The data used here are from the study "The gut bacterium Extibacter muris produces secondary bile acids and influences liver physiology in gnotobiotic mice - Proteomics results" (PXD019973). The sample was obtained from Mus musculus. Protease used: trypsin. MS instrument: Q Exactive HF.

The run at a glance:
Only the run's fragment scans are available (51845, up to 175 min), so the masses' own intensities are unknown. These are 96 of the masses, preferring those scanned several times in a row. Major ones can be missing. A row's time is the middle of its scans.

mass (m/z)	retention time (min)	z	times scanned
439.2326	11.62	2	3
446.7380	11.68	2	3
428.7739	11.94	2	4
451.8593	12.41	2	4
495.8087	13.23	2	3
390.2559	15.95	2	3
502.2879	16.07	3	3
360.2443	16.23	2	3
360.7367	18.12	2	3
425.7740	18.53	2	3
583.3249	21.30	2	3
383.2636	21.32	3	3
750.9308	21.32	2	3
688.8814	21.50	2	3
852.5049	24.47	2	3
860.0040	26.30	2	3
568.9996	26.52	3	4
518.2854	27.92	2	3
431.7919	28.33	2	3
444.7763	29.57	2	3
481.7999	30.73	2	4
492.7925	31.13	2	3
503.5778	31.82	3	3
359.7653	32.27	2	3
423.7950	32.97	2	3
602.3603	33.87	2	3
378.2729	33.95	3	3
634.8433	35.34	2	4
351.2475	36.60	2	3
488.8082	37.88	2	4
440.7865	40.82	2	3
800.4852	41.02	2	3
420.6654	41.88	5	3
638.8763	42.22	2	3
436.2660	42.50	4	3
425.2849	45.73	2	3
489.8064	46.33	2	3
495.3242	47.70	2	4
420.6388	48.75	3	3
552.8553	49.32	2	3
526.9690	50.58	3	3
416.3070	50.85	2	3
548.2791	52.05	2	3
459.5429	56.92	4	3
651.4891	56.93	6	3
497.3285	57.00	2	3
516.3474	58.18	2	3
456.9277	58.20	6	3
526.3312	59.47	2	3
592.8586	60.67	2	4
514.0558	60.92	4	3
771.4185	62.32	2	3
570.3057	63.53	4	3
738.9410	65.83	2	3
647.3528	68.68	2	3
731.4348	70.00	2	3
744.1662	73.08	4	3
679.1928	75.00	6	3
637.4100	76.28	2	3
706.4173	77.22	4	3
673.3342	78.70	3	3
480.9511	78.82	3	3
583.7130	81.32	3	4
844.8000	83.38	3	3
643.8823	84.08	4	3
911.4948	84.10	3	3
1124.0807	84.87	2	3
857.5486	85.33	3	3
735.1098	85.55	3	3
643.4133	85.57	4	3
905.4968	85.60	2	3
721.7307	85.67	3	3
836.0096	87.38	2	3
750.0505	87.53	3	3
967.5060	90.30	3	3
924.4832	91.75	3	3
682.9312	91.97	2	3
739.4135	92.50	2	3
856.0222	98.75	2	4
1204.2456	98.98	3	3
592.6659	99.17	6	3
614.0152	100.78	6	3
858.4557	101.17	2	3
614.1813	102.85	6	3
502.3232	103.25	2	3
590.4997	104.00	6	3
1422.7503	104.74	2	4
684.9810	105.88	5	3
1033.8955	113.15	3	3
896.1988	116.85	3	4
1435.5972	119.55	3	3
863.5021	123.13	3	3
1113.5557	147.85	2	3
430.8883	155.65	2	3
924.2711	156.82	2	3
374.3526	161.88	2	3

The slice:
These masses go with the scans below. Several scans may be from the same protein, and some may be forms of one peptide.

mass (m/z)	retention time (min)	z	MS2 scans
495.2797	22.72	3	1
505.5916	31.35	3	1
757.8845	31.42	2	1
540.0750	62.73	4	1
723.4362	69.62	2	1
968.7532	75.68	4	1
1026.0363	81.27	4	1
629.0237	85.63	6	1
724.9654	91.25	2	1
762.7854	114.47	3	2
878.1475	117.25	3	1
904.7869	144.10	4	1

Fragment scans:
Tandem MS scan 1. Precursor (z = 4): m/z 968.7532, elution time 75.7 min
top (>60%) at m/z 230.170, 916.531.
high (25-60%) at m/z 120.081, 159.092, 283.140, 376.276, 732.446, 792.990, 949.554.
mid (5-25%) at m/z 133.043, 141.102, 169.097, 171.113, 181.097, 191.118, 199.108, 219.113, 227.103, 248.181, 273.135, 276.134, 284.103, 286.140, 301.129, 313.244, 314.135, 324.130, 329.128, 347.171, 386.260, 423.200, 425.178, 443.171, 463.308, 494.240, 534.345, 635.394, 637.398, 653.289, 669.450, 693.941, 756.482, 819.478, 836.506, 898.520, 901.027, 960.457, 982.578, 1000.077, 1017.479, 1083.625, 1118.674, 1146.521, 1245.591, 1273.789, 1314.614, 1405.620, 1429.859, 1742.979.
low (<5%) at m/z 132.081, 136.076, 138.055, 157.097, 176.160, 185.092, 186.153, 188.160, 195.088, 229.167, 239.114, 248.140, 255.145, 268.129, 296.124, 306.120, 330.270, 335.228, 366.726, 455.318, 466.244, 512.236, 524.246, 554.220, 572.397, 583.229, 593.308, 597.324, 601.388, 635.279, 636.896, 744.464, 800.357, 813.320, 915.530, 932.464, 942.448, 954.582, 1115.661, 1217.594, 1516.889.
Matched peaks: 120.081 immonium F, 133.043 immonium C(cam), 141.102 internal PA-28, 157.097 internal SP-28, 159.092 immonium W, 169.097 internal PA, 171.113 internal TP-28, 181.097 internal TP-18, 185.092 internal SP, 191.118 a2, 195.088 internal HG, 199.108 internal TP, 219.113 b2, 227.103 internal PE, 230.170 whole tag, 239.114 internal TH, 248.140 internal FQ-28, 268.129 internal GEV-18, 273.135 internal NW-28, 276.134 internal FQ, 283.140 internal PAN, 286.140 internal GEV, 296.124 internal PES-18, 301.129 internal NW, 306.120 internal HGE-18, 314.135 internal PES, 324.130 internal HGE, 329.128 internal C[+57.0215]PA, 347.171 b3, 366.726 y5(2+), 376.276 y1, 423.200 internal FQF, 425.178 internal ETHG, 443.171 internal C[+57.0215]PAN, 455.318 internal K[+229.1629]P, 463.308 y2, 466.244 a4, 494.240 b4, 512.236 internal PESPT, 534.345 y3, 572.397 internal TIK[+229.1629], 593.308 b5, 635.394 y4, 637.398 y8(2+), 669.450 internal PTIK[+229.1629], 693.941 y9(2+), 732.446 y5, 744.464 y10(2+), 792.990 y11(2+), 819.478 y6, 836.506 y12(2+), 898.520 y7-18, 901.027 y13(2+), 916.531 y7, 932.464 a8, 942.448 b8-18, 949.554 y14(2+), 960.457 b8, 1000.077 y15(2+), 1017.479 b9, 1146.521 b10, 1217.594 a11, 1245.591 b11, 1273.789 y8, 1405.620 b12
Suggested sequence: AFQFVETHGEVC[+57.0215]PANWTPESPTIK[+229.1629]PSPTASK[+229.1629] - firm
From: Thioredoxin-dependent peroxide reductase, mitochondrial (Prdx3, P20108)

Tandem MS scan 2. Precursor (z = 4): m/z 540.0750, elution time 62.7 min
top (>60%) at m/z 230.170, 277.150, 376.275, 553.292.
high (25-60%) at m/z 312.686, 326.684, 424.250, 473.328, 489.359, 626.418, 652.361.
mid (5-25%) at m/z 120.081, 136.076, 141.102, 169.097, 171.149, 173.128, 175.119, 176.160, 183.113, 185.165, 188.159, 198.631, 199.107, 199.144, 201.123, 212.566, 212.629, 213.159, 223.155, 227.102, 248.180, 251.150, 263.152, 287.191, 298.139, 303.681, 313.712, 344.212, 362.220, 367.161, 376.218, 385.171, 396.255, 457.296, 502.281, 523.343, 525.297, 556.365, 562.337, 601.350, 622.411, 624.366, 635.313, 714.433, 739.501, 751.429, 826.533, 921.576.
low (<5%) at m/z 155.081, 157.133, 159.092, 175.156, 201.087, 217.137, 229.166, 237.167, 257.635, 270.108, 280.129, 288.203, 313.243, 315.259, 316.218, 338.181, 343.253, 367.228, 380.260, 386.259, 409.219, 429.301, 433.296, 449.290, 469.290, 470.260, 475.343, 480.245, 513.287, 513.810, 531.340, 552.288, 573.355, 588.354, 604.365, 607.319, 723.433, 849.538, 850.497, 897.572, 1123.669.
Matched peaks: 141.102 internal AP-28, 169.097 internal AP, 171.149 internal VV-28, 173.128 internal SI-28, 183.113 internal SI-18, 185.165 internal VI-28, 199.107 internal PE-28, 199.144 internal VV, 201.087 internal EA, 201.123 internal SI, 212.629 b2(2+), 213.159 internal VI, 223.155 internal IH-28, 227.102 internal PE, 230.170 whole tag, 251.150 internal IH, 277.150 b3(2+), 280.129 internal APE-18, 287.191 b1, 298.139 internal APE, 313.712 y3(2+), 326.684 b4(2+), 338.181 internal SIH, 376.218 b5(2+), 376.275 y1, 385.171 internal PEAS, 396.255 a2, 409.219 internal ASIH, 424.250 b2, 449.290 y6(2+), 489.359 y2, 513.810 y7(2+), 525.297 a3, 553.292 b3, 562.337 y8(2+), 624.366 y15(3+), 626.418 y3, 635.313 internal PEASIH, 652.361 b4, 723.433 a5, 739.501 y4, 751.429 b5, 826.533 y5, 850.497 b6, 897.572 y6, 1123.669 y8
Suggested sequence: [+229.1629]-GHEVVVIAPEASIHIK[+229.1629] - firm
From: UDP-glucuronosyltransferase 1A1 (Ugt1a1, Q63886)

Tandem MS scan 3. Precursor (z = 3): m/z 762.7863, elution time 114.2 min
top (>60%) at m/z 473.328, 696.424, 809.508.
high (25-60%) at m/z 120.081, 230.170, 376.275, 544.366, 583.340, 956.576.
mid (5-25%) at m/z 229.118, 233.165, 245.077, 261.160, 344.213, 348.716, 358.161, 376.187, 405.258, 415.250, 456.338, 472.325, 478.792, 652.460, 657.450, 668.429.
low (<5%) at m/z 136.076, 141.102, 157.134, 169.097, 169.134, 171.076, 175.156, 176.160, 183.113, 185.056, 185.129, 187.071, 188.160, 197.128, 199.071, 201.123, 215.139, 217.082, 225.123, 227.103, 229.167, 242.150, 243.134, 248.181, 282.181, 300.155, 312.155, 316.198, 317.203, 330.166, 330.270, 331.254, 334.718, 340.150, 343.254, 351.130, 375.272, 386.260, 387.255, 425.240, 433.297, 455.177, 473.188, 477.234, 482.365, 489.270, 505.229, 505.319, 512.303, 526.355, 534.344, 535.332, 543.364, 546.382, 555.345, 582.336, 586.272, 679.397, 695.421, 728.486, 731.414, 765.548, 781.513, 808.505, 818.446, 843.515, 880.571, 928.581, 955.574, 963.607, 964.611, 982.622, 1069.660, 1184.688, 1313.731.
Matched peaks: 230.170 whole tag, 343.254 b1, 376.275 y1, 456.338 b2, 505.319 y2, 652.460 b4, 731.414 y4, 765.548 b5, 818.446 y5, 880.571 b6, 963.607 b7-18, 964.611 b7-18 M+1
Suggested sequence: [+229.1629]-LLPVIDTMLQLSPEEK[+229.1629] via the M+2 peak - tentative
From: GRIP and coiled-coil domain-containing protein 2 (Gcc2, Q8CHG3), if the peptide is right

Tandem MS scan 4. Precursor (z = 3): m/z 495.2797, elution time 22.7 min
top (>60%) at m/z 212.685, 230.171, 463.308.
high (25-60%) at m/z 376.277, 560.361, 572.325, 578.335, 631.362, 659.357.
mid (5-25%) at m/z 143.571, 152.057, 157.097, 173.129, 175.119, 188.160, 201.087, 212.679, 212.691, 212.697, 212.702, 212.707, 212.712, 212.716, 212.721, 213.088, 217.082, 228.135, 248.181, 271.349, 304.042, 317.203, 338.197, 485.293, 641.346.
Matched peaks: 230.171 whole tag, 317.203 b1, 376.277 y1, 463.308 y2, 485.293 b3, 560.361 y3, 572.325 b4, 631.362 a5, 641.346 b5-18, 659.357 b5
Suggested sequence: [+229.1629]-SPASSHQPSK[+229.1629] - firm
From: GRIP and coiled-coil domain-containing protein 2 (Gcc2, Q8CHG3)

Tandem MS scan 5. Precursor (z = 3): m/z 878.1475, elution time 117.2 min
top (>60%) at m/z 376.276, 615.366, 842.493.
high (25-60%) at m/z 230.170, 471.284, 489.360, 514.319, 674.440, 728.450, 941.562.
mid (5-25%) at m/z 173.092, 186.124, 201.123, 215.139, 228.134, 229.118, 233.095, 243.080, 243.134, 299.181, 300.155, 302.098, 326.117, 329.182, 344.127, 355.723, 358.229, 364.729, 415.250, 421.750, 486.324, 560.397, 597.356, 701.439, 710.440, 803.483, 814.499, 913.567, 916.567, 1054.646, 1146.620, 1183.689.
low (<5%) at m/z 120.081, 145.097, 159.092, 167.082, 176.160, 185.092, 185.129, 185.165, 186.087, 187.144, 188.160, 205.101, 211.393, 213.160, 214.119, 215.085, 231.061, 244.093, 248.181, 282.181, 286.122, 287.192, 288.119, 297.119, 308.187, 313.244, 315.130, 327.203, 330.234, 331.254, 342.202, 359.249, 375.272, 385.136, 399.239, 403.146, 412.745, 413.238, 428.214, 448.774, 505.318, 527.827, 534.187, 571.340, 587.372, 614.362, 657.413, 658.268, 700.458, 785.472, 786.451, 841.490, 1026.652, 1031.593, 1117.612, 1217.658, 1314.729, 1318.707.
Matched peaks: 145.097 internal TA-28, 173.092 internal TA, 185.129 internal AL, 185.165 internal VL-28, 186.087 internal NA, 186.124 internal NV-28, 187.144 internal TL-28, 201.123 internal VT, 205.101 internal MT-28, 213.160 internal VL, 214.119 internal NV, 215.085 internal MT-18, 215.139 internal TL, 228.134 internal LN, 229.118 internal DL, 230.170 whole tag, 231.061 internal DD, 233.095 internal MT, 243.134 internal LE, 244.093 internal EN, 287.192 b1, 288.119 internal TAD, 297.119 internal ENA-18, 302.098 internal ADD, 315.130 internal ENA, 327.203 internal LNV, 329.182 internal TLN, 330.234 a2, 342.202 internal VLE, 358.229 b2, 359.249 y1-17, 376.276 y1, 403.146 internal TADD, 415.250 b3, 428.214 internal LENA, 486.324 a4, 489.360 y2, 514.319 b4, 560.397 y3, 587.372 a5, 597.356 b5-18, 615.366 b5, 657.413 y4-17, 674.440 y4, 700.458 a6, 710.440 b6-18, 728.450 b6, 785.472 y5-18, 786.451 y5-17, 803.483 y5, 814.499 a7, 842.493 b7, 913.567 a8, 916.567 y6, 941.562 b8, 1026.652 a9, 1031.593 y7, 1054.646 b9, 1146.620 y8, 1183.689 b10, 1217.658 y9, 1314.729 b11, 1318.707 y10
Suggested sequence: [+229.1629]-GAGVTLNVLEMTADDLENALK[+229.1629] - firm
From: UDP-glucuronosyltransferase 1A1 (Ugt1a1, Q63886) (or a close relative)

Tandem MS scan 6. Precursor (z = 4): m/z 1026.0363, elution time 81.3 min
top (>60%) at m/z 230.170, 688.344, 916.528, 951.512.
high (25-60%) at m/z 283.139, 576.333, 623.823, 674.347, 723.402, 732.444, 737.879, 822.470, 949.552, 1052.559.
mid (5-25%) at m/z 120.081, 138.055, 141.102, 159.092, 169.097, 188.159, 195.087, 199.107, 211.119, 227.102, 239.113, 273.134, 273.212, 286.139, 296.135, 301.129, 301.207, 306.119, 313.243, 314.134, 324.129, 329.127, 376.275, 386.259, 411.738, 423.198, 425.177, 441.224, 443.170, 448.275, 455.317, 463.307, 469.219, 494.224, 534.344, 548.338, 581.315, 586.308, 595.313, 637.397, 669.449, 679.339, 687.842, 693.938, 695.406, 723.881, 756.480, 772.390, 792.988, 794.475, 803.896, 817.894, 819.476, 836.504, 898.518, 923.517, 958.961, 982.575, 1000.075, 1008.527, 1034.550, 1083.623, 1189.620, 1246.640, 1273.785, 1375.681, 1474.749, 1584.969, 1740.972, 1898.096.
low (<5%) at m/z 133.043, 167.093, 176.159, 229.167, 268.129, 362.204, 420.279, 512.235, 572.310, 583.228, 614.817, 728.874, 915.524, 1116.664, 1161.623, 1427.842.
Against scan 1, this peptide measures about 229.13 Da heavier. Shared peaks include that scan's y7, y8, y8(2+), y9(2+), y11(2+), y12(2+), y14(2+) and y15(2+). Moved by the same mass: that scan's b10 to 1375.681, b11 to 1474.749.
Matched peaks: 120.081 immonium F, 133.043 immonium C(cam), 141.102 internal PA-28, 159.092 immonium W, 167.093 internal HG-28, 169.097 internal PA, 195.087 internal HG, 199.107 internal TP, 211.119 internal TH-28, 227.102 internal PE, 230.170 whole tag, 239.113 internal TH, 268.129 internal GEV-18, 273.134 internal NW-28, 273.212 a1, 283.139 internal PAN, 286.139 internal GEV, 296.135 internal THG, 301.129 internal NW, 301.207 b1, 306.119 internal HGE-18, 314.134 internal PES, 324.129 internal HGE, 329.127 internal C[+57.0215]PA, 376.275 y1, 420.279 a2, 423.198 internal HGEV, 425.177 internal ETHG, 443.170 internal C[+57.0215]PAN, 448.275 b2, 455.317 internal K[+229.1629]P, 463.307 y2, 469.219 internal PANW, 512.235 internal PESPT, 534.344 y3, 548.338 a3, 576.333 b3, 586.308 b8-18(2+), 595.313 b8(2+), 614.817 b9-18(2+), 623.823 b9(2+), 637.397 y8(2+), 669.449 internal PTIK[+229.1629], 679.339 b10-18(2+), 688.344 b10(2+), 693.938 y9(2+), 695.406 a4, 723.402 b4, 728.874 b11-18(2+), 732.444 y5, 737.879 b11(2+), 792.988 y11(2+), 794.475 a5, 817.894 b12(2+), 819.476 y6, 822.470 b5, 836.504 y12(2+), 898.518 y7-18, 916.528 y7, 923.517 a6, 949.552 y14(2+), 951.512 b6, 958.961 b15(2+), 1000.075 y15(2+), 1034.550 b7-18, 1052.559 b7, 1161.623 a8, 1189.620 b8, 1246.640 b9, 1273.785 y8, 1375.681 b10, 1474.749 b11, 1584.969 y11, 1898.096 y14
Suggested sequence: [+229.1629]-AFQFVETHGEVC[+57.0215]PANWTPESPTIK[+229.1629]PSPTASK[+229.1629] - firm
From: Thioredoxin-dependent peroxide reductase, mitochondrial (Prdx3, P20108)

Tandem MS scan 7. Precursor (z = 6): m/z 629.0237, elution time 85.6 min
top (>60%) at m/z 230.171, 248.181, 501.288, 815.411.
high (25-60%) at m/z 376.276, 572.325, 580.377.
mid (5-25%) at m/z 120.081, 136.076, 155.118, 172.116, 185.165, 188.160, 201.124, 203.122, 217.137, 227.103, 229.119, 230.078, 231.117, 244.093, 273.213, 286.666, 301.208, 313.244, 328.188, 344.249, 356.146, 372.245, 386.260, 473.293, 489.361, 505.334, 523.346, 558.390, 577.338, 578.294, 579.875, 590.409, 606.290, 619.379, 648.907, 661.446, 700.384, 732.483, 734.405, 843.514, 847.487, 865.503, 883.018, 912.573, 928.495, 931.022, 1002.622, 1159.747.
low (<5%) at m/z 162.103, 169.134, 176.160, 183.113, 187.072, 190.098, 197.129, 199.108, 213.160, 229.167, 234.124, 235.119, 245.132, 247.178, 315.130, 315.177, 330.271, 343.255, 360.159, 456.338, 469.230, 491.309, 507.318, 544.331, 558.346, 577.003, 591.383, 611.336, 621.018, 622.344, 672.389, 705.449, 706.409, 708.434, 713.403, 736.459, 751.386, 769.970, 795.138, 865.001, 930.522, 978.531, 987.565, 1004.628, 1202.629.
Matched peaks: 120.081 immonium F, 230.171 whole tag, 244.093 internal GAD, 273.213 a1, 301.208 b1, 315.130 internal AGAD, 328.188 internal DLV, 344.249 a2, 356.146 internal PEE, 360.159 internal MLD, 372.245 b2, 469.230 internal PEEL, 473.293 a3, 501.288 b3, 544.331 a4, 572.325 b4, 606.290 internal PEELH, 611.336 b5-18, 619.379 internal NFK[+229.1629], 672.389 a6, 700.384 b6, 713.403 internal K[+229.1629]PEE, 734.405 internal DNFK[+229.1629], 815.411 b7, 928.495 b8
Suggested sequence: [+229.1629]-AAEAGADLVMLDNFK[+229.1629]PEELHPTAATLK[+229.1629]AR via the M+2 peak - fair
From: Nicotinate-nucleotide pyrophosphorylase [carboxylating] (Qprt, Q91X91), if the peptide is right

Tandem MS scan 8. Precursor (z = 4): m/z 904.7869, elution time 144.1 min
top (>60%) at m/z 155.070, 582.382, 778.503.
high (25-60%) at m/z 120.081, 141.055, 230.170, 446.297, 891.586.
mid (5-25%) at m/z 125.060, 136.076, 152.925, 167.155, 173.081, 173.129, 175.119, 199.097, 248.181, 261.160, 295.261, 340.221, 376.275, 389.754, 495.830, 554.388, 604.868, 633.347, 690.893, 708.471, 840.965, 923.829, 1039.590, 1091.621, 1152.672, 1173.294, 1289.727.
Matched peaks: 120.081 immonium F, 136.076 immonium Y, 175.119 y1, 230.170 whole tag, 554.388 a4, 582.382 b4, 778.503 b6, 840.965 y11(2+), 891.586 b7, 1039.590 y6, 1091.621 y16(2+), 1152.672 y7, 1289.727 y8
Suggested sequence: [+229.1629]-VGPVPVLVMSLLFIAAVFMLHIWGK[+229.1629]YTR - good
From: Protein transport protein Sec61 subunit beta (Sec61b, Q9CQS8)

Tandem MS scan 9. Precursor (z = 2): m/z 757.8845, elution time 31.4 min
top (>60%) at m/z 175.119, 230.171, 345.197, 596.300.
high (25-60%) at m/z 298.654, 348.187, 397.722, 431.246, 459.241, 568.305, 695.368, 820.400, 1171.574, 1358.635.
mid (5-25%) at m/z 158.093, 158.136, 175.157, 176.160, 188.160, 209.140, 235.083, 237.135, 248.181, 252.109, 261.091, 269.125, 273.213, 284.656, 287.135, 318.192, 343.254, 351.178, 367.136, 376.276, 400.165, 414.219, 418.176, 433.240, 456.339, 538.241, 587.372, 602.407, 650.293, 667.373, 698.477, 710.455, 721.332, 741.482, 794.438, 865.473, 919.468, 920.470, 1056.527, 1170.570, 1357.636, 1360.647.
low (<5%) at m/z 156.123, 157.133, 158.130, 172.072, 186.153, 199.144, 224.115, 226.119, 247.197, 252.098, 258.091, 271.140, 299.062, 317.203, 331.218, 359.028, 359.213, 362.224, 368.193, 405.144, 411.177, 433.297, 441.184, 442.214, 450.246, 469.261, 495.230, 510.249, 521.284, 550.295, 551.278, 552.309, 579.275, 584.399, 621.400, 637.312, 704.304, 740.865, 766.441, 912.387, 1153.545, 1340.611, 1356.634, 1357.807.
Matched peaks: 158.093 y1-17, 175.119 y1, 199.144 internal VV, 209.140 internal HV-28, 224.115 internal NH-28, 230.171 whole tag, 237.135 internal HV, 252.109 internal NH, 261.091 internal ME, 287.135 y2-17, 317.203 a1, 345.197 b1, 351.178 internal NHV, 405.144 internal GSME, 418.176 y3-17, 431.246 a2, 433.240 b6(2+), 442.214 b2-17, 450.246 internal NHVV, 459.241 b2, 568.305 a3, 579.275 b3-17, 596.300 b3, 650.293 y6, 667.373 a4, 695.368 b4, 704.304 y7-17, 721.332 y7, 766.441 a5, 794.438 b5, 820.400 y8, 865.473 b6, 919.468 y9, 1056.527 y10, 1153.545 y11-17, 1170.570 y11, 1171.574 y11 M+1
Suggested sequence: [+229.1629]-DNHVVAAGSMER - firm
From: Nicotinate-nucleotide pyrophosphorylase [carboxylating] (Qprt, Q91X91)

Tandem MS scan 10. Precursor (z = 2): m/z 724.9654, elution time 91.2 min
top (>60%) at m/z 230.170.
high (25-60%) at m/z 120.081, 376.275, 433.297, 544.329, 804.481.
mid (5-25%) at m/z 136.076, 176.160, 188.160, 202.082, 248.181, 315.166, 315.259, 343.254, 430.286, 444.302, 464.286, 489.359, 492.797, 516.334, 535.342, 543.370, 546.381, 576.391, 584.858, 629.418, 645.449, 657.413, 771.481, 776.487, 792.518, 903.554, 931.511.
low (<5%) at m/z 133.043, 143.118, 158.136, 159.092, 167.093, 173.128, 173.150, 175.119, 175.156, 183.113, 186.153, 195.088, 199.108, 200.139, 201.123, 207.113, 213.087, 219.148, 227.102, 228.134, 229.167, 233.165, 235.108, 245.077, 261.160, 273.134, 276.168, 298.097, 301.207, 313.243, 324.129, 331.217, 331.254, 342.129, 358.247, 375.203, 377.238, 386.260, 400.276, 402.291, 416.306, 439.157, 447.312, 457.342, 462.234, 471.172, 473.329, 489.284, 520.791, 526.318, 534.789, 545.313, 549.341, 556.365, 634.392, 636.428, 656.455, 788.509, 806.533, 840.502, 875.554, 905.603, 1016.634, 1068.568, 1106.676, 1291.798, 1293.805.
Matched peaks: 120.081 immonium F, 200.139 internal NI-28, 202.082 internal SN, 228.134 internal NI, 230.170 whole tag, 233.165 internal IF-28, 261.160 internal IF, 315.166 internal SNI, 315.259 a1, 343.254 b1, 375.203 internal NIF, 376.275 y1, 402.291 a2, 430.286 b2, 433.297 y2, 462.234 internal SNIF, 516.334 a3, 526.318 b3-18, 544.329 b3, 546.381 y3, 629.418 a4, 645.449 y4, 657.413 b4, 776.487 a5, 792.518 y5, 804.481 b5, 875.554 a6, 903.554 b6, 905.603 y6, 1016.634 b7, 1106.676 y8
Suggested sequence: [+229.1629]-LSNIFVIGK[+229.1629] - firm
From: Small ribosomal subunit protein eS4 (Rps4x, P62702)

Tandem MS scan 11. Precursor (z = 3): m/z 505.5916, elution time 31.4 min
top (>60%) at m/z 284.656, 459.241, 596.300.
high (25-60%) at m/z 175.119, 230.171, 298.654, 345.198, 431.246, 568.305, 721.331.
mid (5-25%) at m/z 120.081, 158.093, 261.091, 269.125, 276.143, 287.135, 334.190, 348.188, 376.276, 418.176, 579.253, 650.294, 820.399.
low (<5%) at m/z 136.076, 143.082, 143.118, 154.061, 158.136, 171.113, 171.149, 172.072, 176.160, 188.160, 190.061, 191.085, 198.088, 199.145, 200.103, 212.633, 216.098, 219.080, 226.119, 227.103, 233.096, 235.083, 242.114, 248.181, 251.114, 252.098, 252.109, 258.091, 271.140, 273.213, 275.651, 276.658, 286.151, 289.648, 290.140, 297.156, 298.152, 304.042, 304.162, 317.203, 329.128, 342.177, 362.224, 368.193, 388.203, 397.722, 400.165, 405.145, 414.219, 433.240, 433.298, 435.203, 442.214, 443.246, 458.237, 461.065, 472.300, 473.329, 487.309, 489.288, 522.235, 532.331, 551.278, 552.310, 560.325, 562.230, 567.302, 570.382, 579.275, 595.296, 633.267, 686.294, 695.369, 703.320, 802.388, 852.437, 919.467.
Same neutral mass as scan 9, at another charge and at about the same time. Shared peaks include that scan's b3, b4, b6(2+), y1, y6, y7, y8 and y9.
Matched peaks: 143.082 internal AA, 143.118 internal VA-28, 158.093 y1-17, 171.113 internal VA, 171.149 internal VV-28, 175.119 y1, 191.085 internal SM-28, 198.088 internal AGS-18, 199.145 internal VV, 200.103 internal AAG, 216.098 internal AGS, 219.080 internal SM, 230.171 whole tag, 233.096 internal ME-28, 252.109 internal NH, 261.091 internal ME, 286.151 y2-18, 287.135 y2-17, 289.648 b3-18(2+), 290.140 b3-17(2+), 298.654 b3(2+), 304.162 y2, 317.203 a1, 345.198 b1, 348.188 b4(2+), 397.722 b5(2+), 405.145 internal GSME, 418.176 y3-17, 431.246 a2, 433.240 b6(2+), 435.203 y3, 442.214 b2-17, 459.241 b2, 522.235 y4, 562.230 y5-17, 568.305 a3, 579.253 y5, 579.275 b3-17, 596.300 b3, 633.267 y6-17, 650.294 y6, 695.369 b4, 703.320 y7-18, 721.331 y7, 802.388 y8-18, 820.399 y8, 919.467 y9
Suggested sequence: [+229.1629]-DNHVVAAGSMER - firm
From: Nicotinate-nucleotide pyrophosphorylase [carboxylating] (Qprt, Q91X91)

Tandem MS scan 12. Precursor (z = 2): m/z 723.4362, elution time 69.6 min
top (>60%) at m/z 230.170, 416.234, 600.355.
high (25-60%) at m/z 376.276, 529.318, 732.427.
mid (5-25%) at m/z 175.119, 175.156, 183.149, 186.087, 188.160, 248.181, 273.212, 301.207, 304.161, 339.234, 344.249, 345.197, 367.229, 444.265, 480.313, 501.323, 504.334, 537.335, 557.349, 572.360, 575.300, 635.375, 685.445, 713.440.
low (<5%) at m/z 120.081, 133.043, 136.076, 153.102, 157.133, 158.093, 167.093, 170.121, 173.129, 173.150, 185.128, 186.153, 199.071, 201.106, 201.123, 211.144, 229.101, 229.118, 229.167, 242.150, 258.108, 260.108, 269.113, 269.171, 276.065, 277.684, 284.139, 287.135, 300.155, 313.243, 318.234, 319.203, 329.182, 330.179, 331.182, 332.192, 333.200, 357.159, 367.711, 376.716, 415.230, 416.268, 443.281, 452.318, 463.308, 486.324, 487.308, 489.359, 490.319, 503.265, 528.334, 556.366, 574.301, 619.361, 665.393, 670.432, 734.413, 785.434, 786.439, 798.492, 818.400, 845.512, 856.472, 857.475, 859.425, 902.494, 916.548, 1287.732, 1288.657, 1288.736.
Matched peaks: 157.133 internal IA-28, 183.149 internal IP-28, 185.128 internal IA, 201.106 internal PM-28, 201.123 internal DI-28, 211.144 internal IP, 229.101 internal PM, 229.118 internal DI, 230.170 whole tag, 260.108 internal MQ, 273.212 a1, 300.155 internal DIA, 301.207 b1, 357.159 internal PMQ, 376.276 y1, 416.234 b2, 486.324 y2-18, 487.308 y2-17, 501.323 a3, 504.334 y2, 529.318 b3, 572.360 a4, 600.355 b4, 635.375 y3, 685.445 a5, 713.440 b5, 732.427 y4, 845.512 y5, 916.548 y6
Suggested sequence: [+229.1629]-ADIAIPMQK[+229.1629] via the M+1 peak - firm
From: Hepcidin-2 (Hamp2, Q80T19) (or a close relative)

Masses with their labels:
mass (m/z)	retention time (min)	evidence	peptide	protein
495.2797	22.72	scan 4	[+229.1629]-SPASSHQPSK[+229.1629]	Gcc2
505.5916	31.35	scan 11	[+229.1629]-DNHVVAAGSMER	Qprt
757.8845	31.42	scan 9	[+229.1629]-DNHVVAAGSMER	Qprt
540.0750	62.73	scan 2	[+229.1629]-GHEVVVIAPEASIHIK[+229.1629]	Ugt1a1
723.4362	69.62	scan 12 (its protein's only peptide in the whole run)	[+229.1629]-ADIAIPMQK[+229.1629] via the M+1 peak	Hamp2 (or a close relative) (rests on one peptide)
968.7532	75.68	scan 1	AFQFVETHGEVC[+57.0215]PANWTPESPTIK[+229.1629]PSPTASK[+229.1629]	Prdx3
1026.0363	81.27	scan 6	[+229.1629]-AFQFVETHGEVC[+57.0215]PANWTPESPTIK[+229.1629]PSPTASK[+229.1629]	Prdx3
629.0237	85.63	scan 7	[+229.1629]-AAEAGADLVMLDNFK[+229.1629]PEELHPTAATLK[+229.1629]AR via the M+2 peak (uncertain)	Qprt, if the peptide is right
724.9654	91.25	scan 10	[+229.1629]-LSNIFVIGK[+229.1629]	Rps4x
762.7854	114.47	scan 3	[+229.1629]-LLPVIDTMLQLSPEEK[+229.1629] via the M+2 peak (uncertain)	Gcc2, if the peptide is right
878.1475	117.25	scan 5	[+229.1629]-GAGVTLNVLEMTADDLENALK[+229.1629]	Ugt1a1 (or a close relative)
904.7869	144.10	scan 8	[+229.1629]-VGPVPVLVMSLLFIAAVFMLHIWGK[+229.1629]YTR	Sec61b

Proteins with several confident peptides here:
- Scans 2 and 5: 2 peptides of UDP-glucuronosyltransferase 1A1 (Ugt1a1, Q63886). These scans cover residues 56-71 and 410-430 of its 535 residues. 1 of the peptides could also come from a close relative.